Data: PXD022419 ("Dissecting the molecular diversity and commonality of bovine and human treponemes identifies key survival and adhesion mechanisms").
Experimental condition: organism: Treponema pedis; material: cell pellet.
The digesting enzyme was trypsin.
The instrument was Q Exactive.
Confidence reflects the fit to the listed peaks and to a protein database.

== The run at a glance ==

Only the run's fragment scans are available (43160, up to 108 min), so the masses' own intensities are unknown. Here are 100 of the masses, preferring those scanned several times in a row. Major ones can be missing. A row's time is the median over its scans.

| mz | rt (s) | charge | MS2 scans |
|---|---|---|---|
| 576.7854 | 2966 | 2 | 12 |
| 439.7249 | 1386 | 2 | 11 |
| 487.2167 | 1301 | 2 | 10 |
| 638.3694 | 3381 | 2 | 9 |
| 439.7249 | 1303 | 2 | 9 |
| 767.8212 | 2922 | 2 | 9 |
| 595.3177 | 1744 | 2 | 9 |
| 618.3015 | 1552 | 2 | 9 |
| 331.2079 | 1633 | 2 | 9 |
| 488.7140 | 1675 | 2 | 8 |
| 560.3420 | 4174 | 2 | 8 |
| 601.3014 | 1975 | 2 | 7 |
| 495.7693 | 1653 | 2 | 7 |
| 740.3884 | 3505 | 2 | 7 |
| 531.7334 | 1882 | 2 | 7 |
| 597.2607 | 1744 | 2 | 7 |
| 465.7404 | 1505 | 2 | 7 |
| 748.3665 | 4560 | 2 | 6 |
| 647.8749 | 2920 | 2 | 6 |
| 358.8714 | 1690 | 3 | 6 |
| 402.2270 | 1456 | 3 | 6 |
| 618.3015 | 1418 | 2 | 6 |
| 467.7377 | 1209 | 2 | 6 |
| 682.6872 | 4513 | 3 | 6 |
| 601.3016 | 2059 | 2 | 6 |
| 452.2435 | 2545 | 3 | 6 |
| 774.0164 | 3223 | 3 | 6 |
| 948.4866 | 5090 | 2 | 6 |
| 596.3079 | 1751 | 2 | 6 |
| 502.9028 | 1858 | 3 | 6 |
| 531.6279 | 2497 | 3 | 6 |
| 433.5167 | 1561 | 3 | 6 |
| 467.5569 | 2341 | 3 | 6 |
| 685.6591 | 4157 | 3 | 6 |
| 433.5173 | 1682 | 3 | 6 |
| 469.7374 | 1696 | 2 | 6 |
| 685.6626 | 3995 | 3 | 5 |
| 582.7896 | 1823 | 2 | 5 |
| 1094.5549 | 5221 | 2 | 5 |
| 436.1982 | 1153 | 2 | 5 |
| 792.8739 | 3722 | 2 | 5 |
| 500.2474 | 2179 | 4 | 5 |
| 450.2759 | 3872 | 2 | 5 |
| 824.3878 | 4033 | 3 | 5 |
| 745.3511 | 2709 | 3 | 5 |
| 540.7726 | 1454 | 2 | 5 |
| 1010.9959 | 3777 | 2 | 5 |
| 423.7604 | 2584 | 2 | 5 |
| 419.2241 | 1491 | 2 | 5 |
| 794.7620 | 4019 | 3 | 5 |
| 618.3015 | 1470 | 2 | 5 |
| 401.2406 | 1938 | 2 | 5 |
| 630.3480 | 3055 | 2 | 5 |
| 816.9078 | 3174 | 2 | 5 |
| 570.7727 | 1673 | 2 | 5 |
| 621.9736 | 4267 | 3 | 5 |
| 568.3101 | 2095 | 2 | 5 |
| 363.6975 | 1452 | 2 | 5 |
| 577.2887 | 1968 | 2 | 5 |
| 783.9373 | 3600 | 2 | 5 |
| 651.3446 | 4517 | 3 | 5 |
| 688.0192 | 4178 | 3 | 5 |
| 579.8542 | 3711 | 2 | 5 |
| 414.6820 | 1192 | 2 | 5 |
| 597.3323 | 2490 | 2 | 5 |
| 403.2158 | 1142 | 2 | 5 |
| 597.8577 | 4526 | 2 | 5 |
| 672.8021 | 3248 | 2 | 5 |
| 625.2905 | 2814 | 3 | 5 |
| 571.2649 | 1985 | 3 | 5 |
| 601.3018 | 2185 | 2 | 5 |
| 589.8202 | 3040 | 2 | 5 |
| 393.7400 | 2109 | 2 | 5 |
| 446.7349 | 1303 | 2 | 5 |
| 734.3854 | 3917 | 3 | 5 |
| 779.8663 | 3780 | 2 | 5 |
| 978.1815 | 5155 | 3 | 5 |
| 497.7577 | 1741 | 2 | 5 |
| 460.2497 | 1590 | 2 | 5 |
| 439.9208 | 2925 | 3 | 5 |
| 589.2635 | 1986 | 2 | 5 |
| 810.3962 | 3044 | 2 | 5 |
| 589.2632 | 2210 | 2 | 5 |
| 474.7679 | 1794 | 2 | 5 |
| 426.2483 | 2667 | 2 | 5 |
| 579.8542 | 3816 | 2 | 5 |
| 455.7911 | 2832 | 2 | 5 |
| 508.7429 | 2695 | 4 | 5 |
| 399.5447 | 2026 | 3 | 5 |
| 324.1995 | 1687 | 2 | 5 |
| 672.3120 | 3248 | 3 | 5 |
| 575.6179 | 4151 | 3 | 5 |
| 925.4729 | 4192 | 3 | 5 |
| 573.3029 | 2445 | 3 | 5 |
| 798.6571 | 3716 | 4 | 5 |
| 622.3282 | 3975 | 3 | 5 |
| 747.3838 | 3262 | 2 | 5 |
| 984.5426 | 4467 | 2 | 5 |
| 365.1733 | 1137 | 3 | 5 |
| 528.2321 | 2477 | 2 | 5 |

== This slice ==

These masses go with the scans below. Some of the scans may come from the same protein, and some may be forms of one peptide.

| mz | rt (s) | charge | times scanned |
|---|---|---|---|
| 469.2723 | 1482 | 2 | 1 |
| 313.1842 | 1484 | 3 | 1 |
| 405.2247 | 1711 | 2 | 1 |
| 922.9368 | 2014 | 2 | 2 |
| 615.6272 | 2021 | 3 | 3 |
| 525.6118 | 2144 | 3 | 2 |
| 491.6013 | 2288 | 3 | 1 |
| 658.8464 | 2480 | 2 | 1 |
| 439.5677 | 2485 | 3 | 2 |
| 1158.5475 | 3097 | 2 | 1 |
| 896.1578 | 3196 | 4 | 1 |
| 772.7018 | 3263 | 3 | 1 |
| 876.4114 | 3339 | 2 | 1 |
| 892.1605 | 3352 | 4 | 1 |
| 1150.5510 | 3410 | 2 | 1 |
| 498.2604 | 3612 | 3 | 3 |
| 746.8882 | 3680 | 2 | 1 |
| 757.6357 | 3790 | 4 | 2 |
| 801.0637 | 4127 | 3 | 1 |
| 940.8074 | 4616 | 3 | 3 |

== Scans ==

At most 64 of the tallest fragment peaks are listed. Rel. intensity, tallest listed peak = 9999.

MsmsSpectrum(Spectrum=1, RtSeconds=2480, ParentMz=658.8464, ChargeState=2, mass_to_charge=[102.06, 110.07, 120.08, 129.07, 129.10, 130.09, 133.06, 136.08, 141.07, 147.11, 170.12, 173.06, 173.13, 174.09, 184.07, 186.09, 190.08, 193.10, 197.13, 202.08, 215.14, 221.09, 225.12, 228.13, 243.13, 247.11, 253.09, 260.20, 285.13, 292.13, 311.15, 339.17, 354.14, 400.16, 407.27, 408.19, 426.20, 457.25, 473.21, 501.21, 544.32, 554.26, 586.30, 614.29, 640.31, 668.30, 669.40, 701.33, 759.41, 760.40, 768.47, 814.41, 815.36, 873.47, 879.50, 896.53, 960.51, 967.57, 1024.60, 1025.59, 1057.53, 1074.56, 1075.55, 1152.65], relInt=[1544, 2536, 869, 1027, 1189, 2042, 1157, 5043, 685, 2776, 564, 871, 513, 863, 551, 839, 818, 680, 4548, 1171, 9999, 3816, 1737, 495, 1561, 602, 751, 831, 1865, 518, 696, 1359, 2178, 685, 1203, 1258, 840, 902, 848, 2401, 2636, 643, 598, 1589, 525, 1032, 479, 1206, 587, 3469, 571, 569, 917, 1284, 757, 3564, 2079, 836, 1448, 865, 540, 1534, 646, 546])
Best match: ELNSLTDHFIK, very strong, 99%
From: Pyruvate ferredoxin/flavodoxin oxidoreductase (TPE_0803, S6A867, Treponema pedis)
Labelled peaks: a2+ 215.14, y6+ 760.40, y1+ 147.11, y4+ 544.32, imm. H 110.07, int. TDHF 501.21, int. TDH 354.14, y8+ 960.51, y1-NH3+ 130.09, int. HF 285.13, b2-H2O+ 225.12, b2+ 243.13, a1+ 102.06, y9+ 1074.56, b3-H2O+ 339.17, y7+ 873.47, y3+ 407.27, y1-H2O+ 129.10, int. NS 202.08, imm. F 120.08, int. NS-CO 174.09, b4-H2O+ 426.20, y2+ 260.20, int. DH 253.09, int. DHF 400.16, int. NS-H2O 184.07, y9-NH3+ 1057.53, int. LN 228.13

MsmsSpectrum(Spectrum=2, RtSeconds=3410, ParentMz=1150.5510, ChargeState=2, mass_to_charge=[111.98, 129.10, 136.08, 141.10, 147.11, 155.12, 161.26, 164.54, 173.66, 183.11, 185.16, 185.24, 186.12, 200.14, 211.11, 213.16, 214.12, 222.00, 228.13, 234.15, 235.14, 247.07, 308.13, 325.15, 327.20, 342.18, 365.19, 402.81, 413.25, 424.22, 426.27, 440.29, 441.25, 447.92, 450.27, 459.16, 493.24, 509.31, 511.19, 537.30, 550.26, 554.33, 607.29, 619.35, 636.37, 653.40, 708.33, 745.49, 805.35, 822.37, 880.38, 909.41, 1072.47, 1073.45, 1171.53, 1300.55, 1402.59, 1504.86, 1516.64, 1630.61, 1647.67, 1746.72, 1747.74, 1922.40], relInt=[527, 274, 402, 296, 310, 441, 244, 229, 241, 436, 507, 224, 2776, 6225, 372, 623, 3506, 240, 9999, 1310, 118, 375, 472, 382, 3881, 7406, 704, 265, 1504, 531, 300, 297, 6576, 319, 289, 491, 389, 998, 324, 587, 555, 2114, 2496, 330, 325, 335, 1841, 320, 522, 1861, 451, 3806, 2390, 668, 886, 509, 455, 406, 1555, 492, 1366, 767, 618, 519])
Best match: NINVLVMDTEVYSNTGGQMSK, very strong, 99%
From: Pyruvate ferredoxin/flavodoxin oxidoreductase (TPE_0803, S6A867, Treponema pedis)
Labelled peaks: b2+ 228.13, b3+ 342.18, b4+ 441.25, a2+ 200.14, int. INV 327.20, y9+ 909.41, int. NV 214.12, int. NV-CO 186.12, y6+ 607.29, y10+ 1072.47, b5+ 554.33, y8+ 822.37, y7+ 708.33, y14+ 1516.64, a4+ 413.25, y2+ 234.15, y11+ 1171.53, y3+ 365.19, int. VL 213.16, b5-NH3+ 537.30, y5+ 550.26, b4-NH3+ 424.22, y8-NH3+ 805.35, int. VL-CO 185.16, imm. Y 136.08, y4+ 493.24, b3-NH3+ 325.15, int. MD 247.07, b2-NH3+ 211.11, b6+ 653.40, b6-NH3+ 636.37, y1+ 147.11, int. NVLV 426.27, int. INVL 440.29, y1-H2O+ 129.10

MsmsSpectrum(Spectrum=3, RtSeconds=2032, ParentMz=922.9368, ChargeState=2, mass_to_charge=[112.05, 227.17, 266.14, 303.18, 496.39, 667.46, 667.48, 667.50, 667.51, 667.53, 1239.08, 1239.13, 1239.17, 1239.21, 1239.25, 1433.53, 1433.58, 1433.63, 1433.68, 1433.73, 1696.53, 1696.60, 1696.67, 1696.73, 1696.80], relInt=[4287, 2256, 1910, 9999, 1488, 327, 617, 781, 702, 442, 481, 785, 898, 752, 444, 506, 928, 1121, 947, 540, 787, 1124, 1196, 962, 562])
Best match: ILANTQEDDNAIEDQR, weak, 60%
From: Pyruvate ferredoxin/flavodoxin oxidoreductase (TPE_0803, S6A867, Treponema pedis), if the peptide is right
Labelled peaks: y2+ 303.18, b2+ 227.17, y12+ 1433.63

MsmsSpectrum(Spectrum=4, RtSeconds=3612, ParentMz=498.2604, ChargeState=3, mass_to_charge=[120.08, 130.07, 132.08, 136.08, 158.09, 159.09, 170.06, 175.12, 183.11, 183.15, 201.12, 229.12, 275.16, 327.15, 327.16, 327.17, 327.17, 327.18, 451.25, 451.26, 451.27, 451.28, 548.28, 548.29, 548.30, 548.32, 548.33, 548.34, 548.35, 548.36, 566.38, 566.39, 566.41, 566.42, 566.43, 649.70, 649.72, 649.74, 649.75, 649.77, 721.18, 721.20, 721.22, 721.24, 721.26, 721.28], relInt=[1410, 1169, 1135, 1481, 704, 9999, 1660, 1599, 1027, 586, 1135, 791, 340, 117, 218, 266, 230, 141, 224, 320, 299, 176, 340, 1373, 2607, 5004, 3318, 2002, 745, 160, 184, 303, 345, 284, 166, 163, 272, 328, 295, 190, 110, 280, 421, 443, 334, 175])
Best match: EVVTC(cam)GLWPLYR, moderate, 80%
From: Pyruvate ferredoxin/flavodoxin oxidoreductase (TPE_0803, S6A867, Treponema pedis), if the peptide is right
Labelled peaks: imm. W 159.09, y4+ 548.32, y1+ 175.12, imm. Y 136.08, a2+ 201.12, b2+ 229.12, y1-NH3+ 158.09, y3+ 451.26

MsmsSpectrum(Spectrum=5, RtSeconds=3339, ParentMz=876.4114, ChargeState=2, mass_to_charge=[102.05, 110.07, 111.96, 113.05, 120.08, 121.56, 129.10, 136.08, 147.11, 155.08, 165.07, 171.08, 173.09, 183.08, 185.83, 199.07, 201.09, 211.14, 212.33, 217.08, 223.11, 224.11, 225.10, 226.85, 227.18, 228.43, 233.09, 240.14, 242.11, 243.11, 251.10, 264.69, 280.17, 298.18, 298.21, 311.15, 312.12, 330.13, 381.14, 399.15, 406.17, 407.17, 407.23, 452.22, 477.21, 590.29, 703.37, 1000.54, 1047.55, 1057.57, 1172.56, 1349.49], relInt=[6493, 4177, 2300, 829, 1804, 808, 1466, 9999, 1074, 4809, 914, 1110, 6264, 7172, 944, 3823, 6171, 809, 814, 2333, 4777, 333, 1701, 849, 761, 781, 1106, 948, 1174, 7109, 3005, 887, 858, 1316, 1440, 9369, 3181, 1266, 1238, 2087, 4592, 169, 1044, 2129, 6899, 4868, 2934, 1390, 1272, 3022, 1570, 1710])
Best match: EAESYDGPSIIIAYSH, very strong, 99%
From: Pyruvate ferredoxin/flavodoxin oxidoreductase (TPE_0803, S6A867, Treponema pedis)
Labelled peaks: imm. Y 136.08, b2-H2O+ 183.08, y2+ 243.11, y4+ 477.21, a1+ 102.05, a2+ 173.09, b2+ 201.09, y5+ 590.29, int. GP 155.08, int. SY-CO 223.11, y3+ 406.17, imm. H 110.07, int. ES-H2O 199.07, b3-H2O+ 312.12, y10+ 1057.57, int. SY 251.10, y6+ 703.37, int. ES 217.08, b4-H2O+ 399.15, y2-H2O+ 225.10, int. IIA 298.21, y9+ 1000.54, int. PSI 298.18, b3+ 330.13, int. GPS 242.11, int. SY-H2O 233.09, int. PSI-H2O 280.17, int. II 227.18

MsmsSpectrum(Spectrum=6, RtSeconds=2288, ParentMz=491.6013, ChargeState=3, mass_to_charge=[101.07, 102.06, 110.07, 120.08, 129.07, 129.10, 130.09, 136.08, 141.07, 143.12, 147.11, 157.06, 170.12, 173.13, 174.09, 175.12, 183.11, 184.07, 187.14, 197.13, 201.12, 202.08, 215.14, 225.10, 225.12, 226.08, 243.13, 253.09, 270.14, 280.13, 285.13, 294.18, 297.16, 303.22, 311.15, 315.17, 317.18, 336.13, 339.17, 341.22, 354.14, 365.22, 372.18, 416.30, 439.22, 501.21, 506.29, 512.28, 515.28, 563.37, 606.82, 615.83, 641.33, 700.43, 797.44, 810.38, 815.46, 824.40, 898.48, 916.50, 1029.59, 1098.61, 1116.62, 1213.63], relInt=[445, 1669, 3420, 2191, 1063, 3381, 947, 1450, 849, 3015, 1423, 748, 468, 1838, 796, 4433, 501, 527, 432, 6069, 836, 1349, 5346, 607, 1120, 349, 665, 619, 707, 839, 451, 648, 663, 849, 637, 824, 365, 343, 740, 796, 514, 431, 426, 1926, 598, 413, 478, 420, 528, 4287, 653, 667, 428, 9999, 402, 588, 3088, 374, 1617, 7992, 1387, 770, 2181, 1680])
Against scan 1, the neutral mass is about 156.10 Da heavier. Recurring here: that scan's b2+. Shifted by that mass: scan 1's y1+ to 303.22 (y2+ here), y2+ to 416.30 (y3+ here), y3+ to 563.37 (y4+ here), y4+ to 700.43 (y5+ here), y6+ to 916.50 (y7+ here).
Best match: ELNSLTDHFIKR, very strong, 99%
From: Pyruvate ferredoxin/flavodoxin oxidoreductase (TPE_0803, S6A867, Treponema pedis)
Labelled peaks: y5+ 700.43, y7+ 916.50, a2+ 215.14, y1+ 175.12, y4+ 563.37, imm. H 110.07, y6+ 815.46, imm. F 120.08, y9+ 1116.62, y3+ 416.30, int. SL-CO 173.13, y10-NH3+ 1213.63, a1+ 102.06, y8+ 1029.59, int. NS 202.08, b2-H2O+ 225.12, y2+ 303.22, int. SL 201.12, int. LNS 315.17, int. NS-CO 174.09, y9-H2O+ 1098.61, b3-H2O+ 339.17, y10++ 615.83, b2+ 243.13, int. LNS-H2O 297.16, y10-H2O++ 606.82, int. DH 253.09, int. DH-CO 225.10, int. NS-H2O 184.07, int. TDH 354.14, int. SL-H2O 183.11, y8-H2O++ 506.29, int. HF 285.13, b11-NH3++ 641.33, int. TDHF 501.21, y6-H2O+ 797.44, int. TDH-H2O 336.13

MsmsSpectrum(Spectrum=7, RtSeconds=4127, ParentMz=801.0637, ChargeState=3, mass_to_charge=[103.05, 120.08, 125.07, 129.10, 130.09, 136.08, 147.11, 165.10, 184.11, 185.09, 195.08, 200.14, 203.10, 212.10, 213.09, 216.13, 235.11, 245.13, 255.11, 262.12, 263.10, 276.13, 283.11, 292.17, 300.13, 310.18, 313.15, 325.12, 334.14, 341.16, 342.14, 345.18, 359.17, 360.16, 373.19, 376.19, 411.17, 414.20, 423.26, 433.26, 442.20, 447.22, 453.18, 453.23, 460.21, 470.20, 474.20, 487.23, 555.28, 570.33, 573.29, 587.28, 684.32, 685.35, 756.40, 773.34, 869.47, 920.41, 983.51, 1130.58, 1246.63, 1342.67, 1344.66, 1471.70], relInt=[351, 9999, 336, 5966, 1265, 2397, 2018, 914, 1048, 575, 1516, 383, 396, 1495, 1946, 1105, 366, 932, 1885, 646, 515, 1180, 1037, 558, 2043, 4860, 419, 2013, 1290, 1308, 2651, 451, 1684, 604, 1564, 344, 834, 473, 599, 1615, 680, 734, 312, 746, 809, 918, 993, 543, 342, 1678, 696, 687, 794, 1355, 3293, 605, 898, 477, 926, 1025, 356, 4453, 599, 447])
Best match: NPFQLDSKEPDFNIADFIYK, very strong, 99%
From: Pyruvate ferredoxin/flavodoxin oxidoreductase (TPE_0803, S6A867, Treponema pedis)
Labelled peaks: imm. F 120.08, y1-H2O+ 129.10, y2+ 310.18, y11+ 1342.67, y6+ 756.40, b3-NH3+ 342.14, imm. Y 136.08, y1+ 147.11, int. PD 213.09, b3+ 359.17, y4+ 570.33, int. PFQ 373.19, b2-NH3+ 195.08, b2+ 212.10, y5+ 685.35, b3-H2O+ 341.16, int. ADF 334.14, y1-NH3+ 130.09, int. FQ 276.13, int. SK 216.13, a2+ 184.11, y9+ 1130.58, int. PDFN 474.20, int. PF 245.13, y8+ 983.51, b4-NH3+ 470.20, y7+ 869.47, int. DSKE 460.21, int. IADF 447.22, int. PDFNI 587.28, int. FN 262.12, y3+ 423.26, int. PD-CO 185.09, y2-H2O+ 292.17, b4+ 487.23, int. DF 263.10, int. NIAD 414.20, int. SKE 345.18, y12+ 1471.70, int. DF-CO 235.11

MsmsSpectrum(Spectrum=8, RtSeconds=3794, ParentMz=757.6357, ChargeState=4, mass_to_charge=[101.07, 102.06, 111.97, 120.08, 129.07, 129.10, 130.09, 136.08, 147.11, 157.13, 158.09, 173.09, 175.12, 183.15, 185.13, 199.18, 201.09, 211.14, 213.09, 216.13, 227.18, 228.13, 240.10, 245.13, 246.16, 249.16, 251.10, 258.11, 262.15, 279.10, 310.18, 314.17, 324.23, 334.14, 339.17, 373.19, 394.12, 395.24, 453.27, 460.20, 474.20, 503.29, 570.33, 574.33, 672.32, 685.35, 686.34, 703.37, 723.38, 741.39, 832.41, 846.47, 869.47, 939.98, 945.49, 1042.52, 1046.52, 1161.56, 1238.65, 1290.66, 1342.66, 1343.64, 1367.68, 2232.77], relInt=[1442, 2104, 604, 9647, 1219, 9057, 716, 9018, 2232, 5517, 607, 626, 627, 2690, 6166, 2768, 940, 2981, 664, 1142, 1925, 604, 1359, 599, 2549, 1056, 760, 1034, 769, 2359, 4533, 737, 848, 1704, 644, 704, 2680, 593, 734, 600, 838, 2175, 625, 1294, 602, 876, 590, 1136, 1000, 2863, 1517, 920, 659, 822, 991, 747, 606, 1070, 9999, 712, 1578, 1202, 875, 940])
Against scan 7, the neutral mass is about 626.34 Da heavier. Recurring here: scan 7's y1+, y2+, y4+, y5+, y7+ and y11+.
Best match: LAEQGKNPFQLDSKEPDFNIADFIYK, strong, 90%
From: Pyruvate ferredoxin/flavodoxin oxidoreductase (TPE_0803, S6A867, Treponema pedis)
Labelled peaks: imm. F 120.08, y1-H2O+ 129.10, imm. Y 136.08, b2+ 185.13, a2+ 157.13, y2+ 310.18, b7+ 741.39, y1+ 147.11, imm. E 102.06, int. ADF 334.14, y11+ 1342.66, imm. Q 101.07, b7-H2O+ 723.38, y5+ 685.35, int. PDFN 474.20, b3+ 314.17, y1-NH3+ 130.09, int. PFQ 373.19, y7+ 869.47, y4+ 570.33, int. DSKE 460.20
Another precursor seems to contribute: YDDYLYFKDTLEEAGALSR (3+, m/z 757.03): y1+ 175.12, y2+ 262.15, b2+ 279.10, b3+ 394.12, y5+ 503.29, y6+ 574.33, y7+ 703.37, y8+ 832.41

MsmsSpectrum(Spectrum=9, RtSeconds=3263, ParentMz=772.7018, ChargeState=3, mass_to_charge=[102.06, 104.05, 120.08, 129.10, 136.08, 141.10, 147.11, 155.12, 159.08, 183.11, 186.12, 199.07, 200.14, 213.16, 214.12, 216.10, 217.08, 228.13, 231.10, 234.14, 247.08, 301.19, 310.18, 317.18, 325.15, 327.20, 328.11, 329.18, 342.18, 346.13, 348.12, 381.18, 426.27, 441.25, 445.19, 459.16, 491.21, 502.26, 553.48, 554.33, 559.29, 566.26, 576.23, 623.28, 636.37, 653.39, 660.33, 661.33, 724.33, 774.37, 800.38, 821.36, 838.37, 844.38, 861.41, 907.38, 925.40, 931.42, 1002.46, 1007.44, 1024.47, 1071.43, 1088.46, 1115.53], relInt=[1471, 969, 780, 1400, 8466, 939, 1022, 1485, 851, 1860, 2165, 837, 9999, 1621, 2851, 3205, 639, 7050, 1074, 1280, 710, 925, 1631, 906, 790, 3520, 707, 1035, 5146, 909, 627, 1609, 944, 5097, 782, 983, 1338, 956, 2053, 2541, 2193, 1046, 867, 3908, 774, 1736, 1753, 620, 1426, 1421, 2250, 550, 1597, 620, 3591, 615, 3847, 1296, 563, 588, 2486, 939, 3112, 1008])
Relative to scan 2, this peptide measures about 16.00 Da heavier. The peaks in common include that scan's b2+, b3+, b4+, b5+, b6+, y1+ and y2+. Shifted by that mass: scan 2's y3+ to 381.18, y5+ to 566.26, y6+ to 623.28, y7+ to 724.33, y8+ to 838.37.
Best match: NINVLVMDTEVYSNTGGQM(ox)SK, very strong, 99%
From: Pyruvate ferredoxin/flavodoxin oxidoreductase (TPE_0803, S6A867, Treponema pedis)
Labelled peaks: a2+ 200.14, imm. Y 136.08, b2+ 228.13, b3+ 342.18, b4+ 441.25, y6+ 623.28, y9+ 925.40, y9-CH4SO+ 861.41, int. INV 327.20, y10+ 1088.46, int. NV 214.12, b5+ 554.33, y10-CH4SO+ 1024.47, y6-CH4SO+ 559.29, int. NV-CO 186.12, y7-CH4SO+ 660.33, b6+ 653.39, int. VL 213.16, y3+ 381.18, y8+ 838.37, imm. E 102.06, y7+ 724.33, y8-CH4SO+ 774.37, y1-H2O+ 129.10, y2+ 234.14, int. TE 231.10, y5+ 566.26, y1+ 147.11, imm. M 104.05, y5-CH4SO+ 502.26, int. NVLV 426.27, y10-NH3+ 1071.43, int. DTE 346.13, y3-CH4SO+ 317.18, int. DT-H2O 199.07, b3-NH3+ 325.15, int. DTEV 445.19, b6-NH3+ 636.37, int. MD 247.08, int. DTE-H2O 328.11, int. DT 217.08, int. MDT 348.12, y8-NH3+ 821.36
Another precursor seems to contribute: SAGLVLAMPTYEYK (2+, m/z 771.90): b2+ 159.08, b3+ 216.10, y2+ 310.18, b4+ 329.18, y6+ 800.38, y7+ 931.42, y8+ 1002.46

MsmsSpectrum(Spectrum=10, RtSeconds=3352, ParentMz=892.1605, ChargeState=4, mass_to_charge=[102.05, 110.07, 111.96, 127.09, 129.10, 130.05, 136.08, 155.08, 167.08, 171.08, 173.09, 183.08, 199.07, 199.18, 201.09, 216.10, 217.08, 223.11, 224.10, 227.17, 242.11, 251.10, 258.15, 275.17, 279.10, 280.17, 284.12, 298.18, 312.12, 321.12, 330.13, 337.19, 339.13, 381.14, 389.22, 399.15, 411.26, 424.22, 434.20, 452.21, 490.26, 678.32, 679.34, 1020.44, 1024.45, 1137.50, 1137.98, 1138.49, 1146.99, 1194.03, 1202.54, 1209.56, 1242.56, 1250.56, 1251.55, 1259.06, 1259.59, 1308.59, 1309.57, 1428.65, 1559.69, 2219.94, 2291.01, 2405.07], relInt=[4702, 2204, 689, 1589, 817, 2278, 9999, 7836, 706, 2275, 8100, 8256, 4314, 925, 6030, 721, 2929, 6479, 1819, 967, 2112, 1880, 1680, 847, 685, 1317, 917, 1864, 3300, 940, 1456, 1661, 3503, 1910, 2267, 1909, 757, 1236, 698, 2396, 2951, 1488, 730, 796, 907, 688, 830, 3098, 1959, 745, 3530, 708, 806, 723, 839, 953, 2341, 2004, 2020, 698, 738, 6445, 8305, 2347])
Relative to scan 5, the neutral mass is about 1813.80 Da heavier. Recurring here: that scan's b2+ and b3+. Moved by the same mass: that scan's y3+ to 2219.94 (y19+ here), y4+ to 2291.01 (y20+ here).
Best match: EAESYDGPSIIIAYSHC(cam)INHGINMTNGMTNQK, strong, 90%
From: Pyruvate ferredoxin/flavodoxin oxidoreductase (TPE_0803, S6A867, Treponema pedis)
Labelled peaks: imm. Y 136.08, y20+ 2291.01, b2-H2O+ 183.08, a2+ 173.09, int. GP 155.08, int. SY-CO 223.11, y19+ 2219.94, b2+ 201.09, int. ES-H2O 199.07, y21++ 1202.54, b3-H2O+ 312.12, y10+ 1138.49, y4+ 490.26, int. ES 217.08, y3+ 389.22, imm. H 110.07, int. GPS 242.11, y12+ 1308.59, b4-H2O+ 399.15, int. SY 251.10, int. PSI 298.18, int. GPS-H2O 224.10, y2-NH3+ 258.15, int. GP-CO 127.09, y6+ 678.32, b3+ 330.13, int. PSI-H2O 280.17, int. II 227.17, int. II-CO 199.18, y9+ 1024.45, y2+ 275.17, y1-H2O+ 129.10, y18-NH3++ 1020.44, int. PSII 411.26, y21-NH3++ 1194.03, y14+ 1559.69, y22-NH3++ 1250.56, int. TN 216.10, y13-NH3+ 1428.65, y20-NH3++ 1137.50

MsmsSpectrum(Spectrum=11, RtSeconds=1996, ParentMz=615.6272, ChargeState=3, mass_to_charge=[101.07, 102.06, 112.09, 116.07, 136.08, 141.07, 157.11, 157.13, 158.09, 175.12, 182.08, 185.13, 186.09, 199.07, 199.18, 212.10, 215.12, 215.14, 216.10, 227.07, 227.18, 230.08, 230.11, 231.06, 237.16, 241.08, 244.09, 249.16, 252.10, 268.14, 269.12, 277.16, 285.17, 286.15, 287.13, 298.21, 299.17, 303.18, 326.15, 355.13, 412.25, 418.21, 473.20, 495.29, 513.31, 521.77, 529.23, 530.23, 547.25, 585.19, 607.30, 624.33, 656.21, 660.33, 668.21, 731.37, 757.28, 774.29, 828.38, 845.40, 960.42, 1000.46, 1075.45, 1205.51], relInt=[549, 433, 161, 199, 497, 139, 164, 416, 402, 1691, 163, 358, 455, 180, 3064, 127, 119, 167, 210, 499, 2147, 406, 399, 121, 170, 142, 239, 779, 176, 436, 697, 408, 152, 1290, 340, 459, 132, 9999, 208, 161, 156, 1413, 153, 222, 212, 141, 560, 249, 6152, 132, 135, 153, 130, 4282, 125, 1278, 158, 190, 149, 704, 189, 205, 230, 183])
Best match: ILANTQEDDNAIEDQR, very strong, 99%
From: Pyruvate ferredoxin/flavodoxin oxidoreductase (TPE_0803, S6A867, Treponema pedis)
Labelled peaks: y2+ 303.18, y4+ 547.25, y5+ 660.33, a2+ 199.18, b2+ 227.18, y1+ 175.12, y3+ 418.21, y2-NH3+ 286.15, y6+ 731.37, y7+ 845.40, int. ANT-H2O 269.12, y4-H2O+ 529.23, imm. Q 101.07, b3+ 298.21, int. AN 186.09, imm. E 102.06, int. LA-CO 157.13, int. DN 230.08, y1-NH3+ 158.09, int. TQ 230.11, int. LA 185.13, int. ANT 287.13, y4-NH3+ 530.23, int. DQ 244.09, b5-H2O+ 495.29, b5+ 513.31, int. NT 216.10, b9+ 1000.46, y1-H2O+ 157.11, imm. R-NH3 112.09, b4+ 412.25, b6-NH3+ 624.33, int. NTQE 473.20, y2-H2O+ 285.17, y7-NH3+ 828.38, int. TQ-H2O 212.10, int. DD 231.06

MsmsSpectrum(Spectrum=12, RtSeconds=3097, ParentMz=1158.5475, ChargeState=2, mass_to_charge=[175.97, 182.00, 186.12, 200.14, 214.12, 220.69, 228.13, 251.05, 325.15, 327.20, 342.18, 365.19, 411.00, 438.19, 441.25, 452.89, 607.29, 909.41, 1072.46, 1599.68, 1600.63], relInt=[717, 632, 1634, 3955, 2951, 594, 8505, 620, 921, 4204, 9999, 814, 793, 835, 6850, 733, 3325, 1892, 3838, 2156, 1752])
Same neutral mass as scan 9, in a different charge state, but 3 min earlier. A modification may sit on another residue here, which would move the fragments between the two sites. Shared peaks include scan 9's b2+, b3+ and b4+.
Best match: NINVLVM(ox)DTEVYSNTGGQMSK, strong, 90%
From: Pyruvate ferredoxin/flavodoxin oxidoreductase (TPE_0803, S6A867, Treponema pedis)
Labelled peaks: b3+ 342.18, b2+ 228.13, b4+ 441.25, int. INV 327.20, a2+ 200.14, y10+ 1072.46, y6+ 607.29, int. NV 214.12, y9+ 909.41, int. NV-CO 186.12, b3-NH3+ 325.15, y3+ 365.19

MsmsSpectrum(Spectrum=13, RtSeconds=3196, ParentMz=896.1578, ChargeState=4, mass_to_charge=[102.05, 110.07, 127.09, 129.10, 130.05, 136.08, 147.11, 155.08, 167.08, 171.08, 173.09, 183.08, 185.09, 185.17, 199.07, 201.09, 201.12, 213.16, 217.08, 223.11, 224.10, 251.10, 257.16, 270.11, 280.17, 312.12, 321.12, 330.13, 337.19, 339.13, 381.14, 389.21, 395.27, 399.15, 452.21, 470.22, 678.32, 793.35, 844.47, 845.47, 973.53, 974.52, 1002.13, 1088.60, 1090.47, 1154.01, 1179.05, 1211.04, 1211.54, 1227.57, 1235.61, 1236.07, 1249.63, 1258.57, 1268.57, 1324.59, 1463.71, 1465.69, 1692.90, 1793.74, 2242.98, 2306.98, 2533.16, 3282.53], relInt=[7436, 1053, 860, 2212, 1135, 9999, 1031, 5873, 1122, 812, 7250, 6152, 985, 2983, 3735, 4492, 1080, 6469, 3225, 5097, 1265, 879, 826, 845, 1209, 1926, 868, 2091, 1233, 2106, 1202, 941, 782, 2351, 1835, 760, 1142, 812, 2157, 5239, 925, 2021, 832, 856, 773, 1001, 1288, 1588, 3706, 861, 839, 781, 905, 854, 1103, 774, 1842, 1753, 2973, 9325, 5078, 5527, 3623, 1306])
Against scan 10, the neutral mass is about 15.99 Da heavier. The peaks in common include that scan's b2+, b3+, y3+ and y6+. Shifted by that mass: scan 10's y12+ to 1324.59, y20+ to 2306.98.
Best match: EAESYDGPSIIIAYSHC(cam)INHGINM(ox)TNGMTNQK, strong, 85%
From: Pyruvate ferredoxin/flavodoxin oxidoreductase (TPE_0803, S6A867, Treponema pedis)
Labelled peaks: imm. Y 136.08, a1+ 102.05, a2+ 173.09, b2-H2O+ 183.08, y20+ 2306.98, b2+ 201.09, y22+ 2533.16, b4-H2O+ 399.15, y1-H2O+ 129.10, b3+ 330.13, b3-H2O+ 312.12, y6+ 678.32, imm. H 110.07, y1+ 147.11, y20++ 1154.01, y3+ 389.21, y22-NH3++ 1258.57, int. DGP 270.11, y2-H2O+ 257.16, y12+ 1324.59

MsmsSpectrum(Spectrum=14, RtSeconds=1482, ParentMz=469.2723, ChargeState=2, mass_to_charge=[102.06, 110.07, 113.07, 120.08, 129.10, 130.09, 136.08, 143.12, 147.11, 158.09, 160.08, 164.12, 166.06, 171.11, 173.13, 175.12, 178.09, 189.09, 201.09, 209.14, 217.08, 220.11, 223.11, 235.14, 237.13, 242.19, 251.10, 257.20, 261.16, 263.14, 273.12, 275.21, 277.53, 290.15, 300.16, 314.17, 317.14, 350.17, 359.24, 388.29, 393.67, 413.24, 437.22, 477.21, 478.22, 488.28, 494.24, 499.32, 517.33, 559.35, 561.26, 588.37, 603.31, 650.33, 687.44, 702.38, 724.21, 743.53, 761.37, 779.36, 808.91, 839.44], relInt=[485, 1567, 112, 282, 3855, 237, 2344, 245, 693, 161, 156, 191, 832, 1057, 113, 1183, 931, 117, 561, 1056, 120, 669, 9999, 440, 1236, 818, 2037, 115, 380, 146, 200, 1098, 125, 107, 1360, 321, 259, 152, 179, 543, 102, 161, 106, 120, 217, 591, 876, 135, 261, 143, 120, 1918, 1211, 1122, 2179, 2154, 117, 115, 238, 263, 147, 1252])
Best match: SYVAELKK, very strong, 99%
From: Pyruvate ferredoxin/flavodoxin oxidoreductase (TPE_0803, S6A867, Treponema pedis)
Labelled peaks: a2+ 223.11, y1-H2O+ 129.10, imm. Y 136.08, y6+ 687.44, b2+ 251.10, y5+ 588.37, int. VAE 300.16, y2+ 275.21, int. VA 171.11, int. LK 242.19, y1+ 147.11, int. AE 201.09, y3+ 388.29, imm. E 102.06, int. YV-CO 235.14, int. AEL 314.17, y4+ 517.33, int. VA-CO 143.12, y1-NH3+ 130.09, int. VAEL 413.24, b3+ 350.17, int. YV 263.14, y4-H2O+ 499.32, y2-H2O+ 257.20
Another precursor seems to contribute: VHVDEALR (2+, m/z 469.76): y1+ 175.12, b2+ 237.13, y3+ 359.24, y4+ 488.28, y5+ 603.31, y6+ 702.38, y7+ 839.44

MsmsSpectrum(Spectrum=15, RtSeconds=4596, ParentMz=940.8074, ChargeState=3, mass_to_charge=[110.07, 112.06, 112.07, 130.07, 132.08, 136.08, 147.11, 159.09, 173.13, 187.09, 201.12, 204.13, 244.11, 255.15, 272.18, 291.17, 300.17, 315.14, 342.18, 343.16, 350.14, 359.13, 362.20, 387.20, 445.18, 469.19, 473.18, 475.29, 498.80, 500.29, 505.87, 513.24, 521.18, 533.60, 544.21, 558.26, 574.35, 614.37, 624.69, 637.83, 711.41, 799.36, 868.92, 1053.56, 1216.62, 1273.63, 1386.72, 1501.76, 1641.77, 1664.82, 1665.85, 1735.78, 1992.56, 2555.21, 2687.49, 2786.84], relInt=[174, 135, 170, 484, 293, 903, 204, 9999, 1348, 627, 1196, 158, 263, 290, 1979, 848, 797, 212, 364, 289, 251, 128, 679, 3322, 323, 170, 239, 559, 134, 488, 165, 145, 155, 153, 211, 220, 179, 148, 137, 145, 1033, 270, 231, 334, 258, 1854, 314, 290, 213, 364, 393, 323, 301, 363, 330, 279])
Best match: SIWILGGDGWAYDIGYGGLDHVLASGK, very strong, 99%
From: Pyruvate ferredoxin/flavodoxin oxidoreductase (TPE_0803, S6A867, Treponema pedis)
Labelled peaks: imm. W 159.09, b3+ 387.20, int. IW-CO 272.18, y13+ 1273.63, a2+ 173.13, b2+ 201.12, y7+ 711.41, imm. Y 136.08, y3+ 291.17, int. IW 300.17, y4+ 362.20, y5+ 475.29, b4+ 500.29, y16+ 1664.82, y11+ 1053.56, y14+ 1386.72, y15+ 1501.76, int. LGGD 343.16, int. GW 244.11, y12+ 1216.62, int. AYD 350.14, int. GWA 315.14, y1+ 147.11, y6+ 574.35, imm. H 110.07, y2+ 204.13, int. DGW 359.13

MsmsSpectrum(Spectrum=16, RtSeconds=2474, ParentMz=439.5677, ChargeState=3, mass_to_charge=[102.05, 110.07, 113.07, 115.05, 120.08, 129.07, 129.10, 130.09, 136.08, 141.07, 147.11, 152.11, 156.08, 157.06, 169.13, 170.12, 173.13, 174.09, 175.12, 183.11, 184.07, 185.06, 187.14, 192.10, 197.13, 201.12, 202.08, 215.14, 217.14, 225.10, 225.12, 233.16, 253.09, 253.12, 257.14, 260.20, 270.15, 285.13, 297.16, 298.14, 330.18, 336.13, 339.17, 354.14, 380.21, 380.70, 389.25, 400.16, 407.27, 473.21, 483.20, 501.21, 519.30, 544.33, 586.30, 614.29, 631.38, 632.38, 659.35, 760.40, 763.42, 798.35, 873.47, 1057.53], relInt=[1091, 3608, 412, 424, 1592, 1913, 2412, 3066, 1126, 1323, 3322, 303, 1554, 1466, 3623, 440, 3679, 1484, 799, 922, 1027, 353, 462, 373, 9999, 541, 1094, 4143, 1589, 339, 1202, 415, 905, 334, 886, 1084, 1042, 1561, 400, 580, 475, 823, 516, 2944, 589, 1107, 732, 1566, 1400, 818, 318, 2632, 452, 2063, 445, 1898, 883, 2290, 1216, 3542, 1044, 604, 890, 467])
The same neutral mass as scan 1, in a different charge state and at about the same time. The peaks in common include scan 1's y1+, y2+, y3+, y4+ and y6+.
Best match: ELNSLTDHFIK, very strong, 99%
From: Pyruvate ferredoxin/flavodoxin oxidoreductase (TPE_0803, S6A867, Treponema pedis)
Labelled peaks: a2+ 215.14, imm. H 110.07, y6+ 760.40, y1+ 147.11, y1-NH3+ 130.09, int. TDH 354.14, int. TDHF 501.21, y1-H2O+ 129.10, y4+ 544.33, imm. F 120.08, int. DHF 400.16, y3+ 407.27, y5+ 659.35, b2-H2O+ 225.12, y6++ 380.70, a1+ 102.05, y2+ 260.20, int. TDH-H2O 336.13, b3-H2O+ 339.17, y5++ 330.18, y9-NH3+ 1057.53

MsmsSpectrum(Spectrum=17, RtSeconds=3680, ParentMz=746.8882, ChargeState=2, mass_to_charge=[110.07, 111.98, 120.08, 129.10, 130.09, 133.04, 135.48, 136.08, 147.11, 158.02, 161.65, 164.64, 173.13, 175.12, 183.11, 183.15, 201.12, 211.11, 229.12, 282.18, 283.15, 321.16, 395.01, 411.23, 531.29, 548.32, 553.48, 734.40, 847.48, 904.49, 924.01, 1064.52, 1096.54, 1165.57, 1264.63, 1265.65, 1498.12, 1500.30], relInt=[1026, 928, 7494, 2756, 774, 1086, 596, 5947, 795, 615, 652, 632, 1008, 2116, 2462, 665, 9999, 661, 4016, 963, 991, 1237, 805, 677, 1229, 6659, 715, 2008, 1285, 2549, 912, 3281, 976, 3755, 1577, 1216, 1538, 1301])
Best match: EVVTC(cam)GLWPLYR, very strong, 99%
From: Pyruvate ferredoxin/flavodoxin oxidoreductase (TPE_0803, S6A867, Treponema pedis)
Labelled peaks: a2+ 201.12, y4+ 548.32, imm. Y 136.08, b2+ 229.12, y9+ 1165.57, y8+ 1064.52, y7+ 904.49, y1+ 175.12, y5+ 734.40, y10+ 1264.63, y6+ 847.48, y2-NH3+ 321.16, y4-NH3+ 531.29, imm. C(cam) 133.04, b4-H2O+ 411.23, b2-H2O+ 211.11

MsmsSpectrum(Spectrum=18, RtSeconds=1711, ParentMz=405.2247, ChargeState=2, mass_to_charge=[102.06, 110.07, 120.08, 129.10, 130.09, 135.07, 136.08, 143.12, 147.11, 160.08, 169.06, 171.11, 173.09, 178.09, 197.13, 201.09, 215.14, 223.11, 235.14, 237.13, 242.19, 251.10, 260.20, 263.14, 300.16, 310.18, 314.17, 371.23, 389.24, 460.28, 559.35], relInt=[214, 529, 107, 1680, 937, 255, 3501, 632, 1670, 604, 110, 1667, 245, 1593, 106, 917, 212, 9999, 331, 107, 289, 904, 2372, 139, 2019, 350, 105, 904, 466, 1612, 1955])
Against scan 14, this peptide measures about 128.10 Da lighter. Recurring here: that scan's b2+ and y1+. Moved by the same mass: scan 14's y3+ to 260.20 (y2+ here), y4+ to 389.24 (y3+ here), y5+ to 460.28 (y4+ here), y6+ to 559.35 (y5+ here).
Best match: SYVAELK, very strong, 99%
From: Pyruvate ferredoxin/flavodoxin oxidoreductase (TPE_0803, S6A867, Treponema pedis)
Labelled peaks: a2+ 223.11, imm. Y 136.08, y2+ 260.20, int. VAE 300.16, y5+ 559.35, y1-H2O+ 129.10, y1+ 147.11, int. VA 171.11, y4+ 460.28, y1-NH3+ 130.09, int. AE 201.09, b2+ 251.10, y3-H2O+ 371.23, int. VA-CO 143.12, y3+ 389.24, int. YV-CO 235.14, y2-H2O+ 242.19, int. AE-CO 173.09, imm. E 102.06, int. YV 263.14, int. AEL 314.17

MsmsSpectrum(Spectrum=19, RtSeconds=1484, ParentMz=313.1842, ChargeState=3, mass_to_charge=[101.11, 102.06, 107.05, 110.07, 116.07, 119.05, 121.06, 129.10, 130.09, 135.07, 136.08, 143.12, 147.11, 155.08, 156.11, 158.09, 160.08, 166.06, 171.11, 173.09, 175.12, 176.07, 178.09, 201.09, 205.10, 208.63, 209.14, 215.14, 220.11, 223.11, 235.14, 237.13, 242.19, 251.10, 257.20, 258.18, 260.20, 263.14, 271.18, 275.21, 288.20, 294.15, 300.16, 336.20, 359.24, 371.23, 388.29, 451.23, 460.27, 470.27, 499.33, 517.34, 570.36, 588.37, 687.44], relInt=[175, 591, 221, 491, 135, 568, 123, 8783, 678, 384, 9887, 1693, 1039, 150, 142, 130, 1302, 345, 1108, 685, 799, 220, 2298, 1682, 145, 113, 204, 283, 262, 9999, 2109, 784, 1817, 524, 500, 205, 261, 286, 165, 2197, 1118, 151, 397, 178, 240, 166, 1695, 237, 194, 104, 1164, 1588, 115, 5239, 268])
The same neutral mass as scan 14, at another charge and at about the same time. The peaks in common include scan 14's b2+, y1+, y2+, y3+, y4+, y5+ and y6+.
Best match: SYVAELKK, very strong, 99%
From: Pyruvate ferredoxin/flavodoxin oxidoreductase (TPE_0803, S6A867, Treponema pedis)
Labelled peaks: a2+ 223.11, imm. Y 136.08, y1-H2O+ 129.10, y5+ 588.37, y2+ 275.21, int. YV-CO 235.14, int. LK 242.19, y3+ 388.29, int. VA-CO 143.12, int. AE 201.09, y4+ 517.34, y4-H2O+ 499.33, int. VA 171.11, y1+ 147.11, int. AE-CO 173.09, y1-NH3+ 130.09, imm. E 102.06, b2+ 251.10, y2-H2O+ 257.20, int. VAE 300.16, int. YV 263.14, y6+ 687.44, y2-NH3+ 258.18, imm. K 101.11, int. ELK 371.23, y5-H2O+ 570.36

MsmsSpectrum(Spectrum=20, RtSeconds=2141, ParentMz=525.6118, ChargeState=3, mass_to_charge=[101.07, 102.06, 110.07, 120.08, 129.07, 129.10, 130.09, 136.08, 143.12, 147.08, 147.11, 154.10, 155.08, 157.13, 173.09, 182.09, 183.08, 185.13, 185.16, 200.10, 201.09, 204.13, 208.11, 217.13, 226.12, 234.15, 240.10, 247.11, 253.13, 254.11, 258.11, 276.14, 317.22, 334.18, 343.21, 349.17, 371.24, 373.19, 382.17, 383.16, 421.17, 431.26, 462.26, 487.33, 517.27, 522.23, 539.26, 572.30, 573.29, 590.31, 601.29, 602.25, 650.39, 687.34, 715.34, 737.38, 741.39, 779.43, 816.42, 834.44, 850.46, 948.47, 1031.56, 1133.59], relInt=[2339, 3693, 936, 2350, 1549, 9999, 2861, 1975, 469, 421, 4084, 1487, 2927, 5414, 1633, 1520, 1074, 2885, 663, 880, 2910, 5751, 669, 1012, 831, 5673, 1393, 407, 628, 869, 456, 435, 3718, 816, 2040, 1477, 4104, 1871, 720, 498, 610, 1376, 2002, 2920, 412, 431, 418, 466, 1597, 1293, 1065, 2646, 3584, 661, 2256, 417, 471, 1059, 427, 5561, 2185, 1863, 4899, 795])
Compared with scan 8, the neutral mass is about 1452.70 Da lighter. Shared peaks include scan 8's b2+, b7+ and y1+.
Best match: LAEQGKNPFQLDSK, very strong, 99%
From: Pyruvate ferredoxin/flavodoxin oxidoreductase (TPE_0803, S6A867, Treponema pedis)
Labelled peaks: y1-H2O+ 129.10, y2+ 234.15, y7+ 834.44, a2+ 157.13, y1+ 147.11, imm. E 102.06, b2+ 185.13, y1-NH3+ 130.09, imm. F 120.08, imm. Q 101.07, y4+ 462.26, int. PFQ 373.19, y8+ 948.47, y5-NH3+ 573.29, y3+ 349.17, y5+ 590.31, int. PFQLD 601.29, y10+ 1133.59, y12-NH3++ 687.34, b7+ 741.39, y5-H2O+ 572.30, y7-H2O+ 816.42, y6+ 737.38
Another precursor seems to contribute: QAAEYGLLGK (2+, m/z 525.29): b2+ 200.10, y2+ 204.13, y3+ 317.22, y5+ 487.33, y6+ 650.39, y7+ 779.43

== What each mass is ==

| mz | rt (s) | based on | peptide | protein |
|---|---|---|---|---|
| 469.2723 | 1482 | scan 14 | SYVAELKK | Pyruvate ferredoxin/flavodoxin oxidoreductase (S6A867) |
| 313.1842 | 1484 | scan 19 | SYVAELKK | Pyruvate ferredoxin/flavodoxin oxidoreductase (S6A867) |
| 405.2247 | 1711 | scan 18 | SYVAELK | Pyruvate ferredoxin/flavodoxin oxidoreductase (S6A867) |
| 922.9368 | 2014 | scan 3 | ILANTQEDDNAIEDQR (uncertain) | Pyruvate ferredoxin/flavodoxin oxidoreductase (S6A867), if the peptide is right |
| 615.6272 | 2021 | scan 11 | ILANTQEDDNAIEDQR | Pyruvate ferredoxin/flavodoxin oxidoreductase (S6A867) |
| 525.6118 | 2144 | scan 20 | LAEQGKNPFQLDSK | Pyruvate ferredoxin/flavodoxin oxidoreductase (S6A867) |
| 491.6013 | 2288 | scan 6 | ELNSLTDHFIKR | Pyruvate ferredoxin/flavodoxin oxidoreductase (S6A867) |
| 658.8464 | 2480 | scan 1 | ELNSLTDHFIK | Pyruvate ferredoxin/flavodoxin oxidoreductase (S6A867) |
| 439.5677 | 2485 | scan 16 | ELNSLTDHFIK | Pyruvate ferredoxin/flavodoxin oxidoreductase (S6A867) |
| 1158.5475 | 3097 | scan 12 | NINVLVM(ox)DTEVYSNTGGQMSK | Pyruvate ferredoxin/flavodoxin oxidoreductase (S6A867) |
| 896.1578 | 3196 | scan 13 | EAESYDGPSIIIAYSHC(cam)INHGINM(ox)TNGMTNQK | Pyruvate ferredoxin/flavodoxin oxidoreductase (S6A867) |
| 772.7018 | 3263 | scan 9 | NINVLVMDTEVYSNTGGQM(ox)SK | Pyruvate ferredoxin/flavodoxin oxidoreductase (S6A867) |
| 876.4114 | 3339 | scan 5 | EAESYDGPSIIIAYSH | Pyruvate ferredoxin/flavodoxin oxidoreductase (S6A867) |
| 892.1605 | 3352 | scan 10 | EAESYDGPSIIIAYSHC(cam)INHGINMTNGMTNQK | Pyruvate ferredoxin/flavodoxin oxidoreductase (S6A867) |
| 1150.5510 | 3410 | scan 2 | NINVLVMDTEVYSNTGGQMSK | Pyruvate ferredoxin/flavodoxin oxidoreductase (S6A867) |
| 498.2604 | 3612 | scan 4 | EVVTC(cam)GLWPLYR (uncertain) | Pyruvate ferredoxin/flavodoxin oxidoreductase (S6A867), if the peptide is right |
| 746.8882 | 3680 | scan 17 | EVVTC(cam)GLWPLYR | Pyruvate ferredoxin/flavodoxin oxidoreductase (S6A867) |
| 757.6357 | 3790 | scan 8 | LAEQGKNPFQLDSKEPDFNIADFIYK | Pyruvate ferredoxin/flavodoxin oxidoreductase (S6A867) |
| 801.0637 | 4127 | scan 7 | NPFQLDSKEPDFNIADFIYK | Pyruvate ferredoxin/flavodoxin oxidoreductase (S6A867) |
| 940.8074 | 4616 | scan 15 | SIWILGGDGWAYDIGYGGLDHVLASGK | Pyruvate ferredoxin/flavodoxin oxidoreductase (S6A867) |

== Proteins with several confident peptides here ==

- Scans 1, 2, 5, 6, 7, 8, 9, 10, 11, 12, 13, 14, 15, 16, 17, 18, 19 and 20: 13 peptides of Pyruvate ferredoxin/flavodoxin oxidoreductase (TPE_0803, S6A867, Treponema pedis). These scans cover residues 918-941, 953-1012, 1064-1107 and 1112-1137 of its 1178 residues. Scans 3 and 4 may belong here too.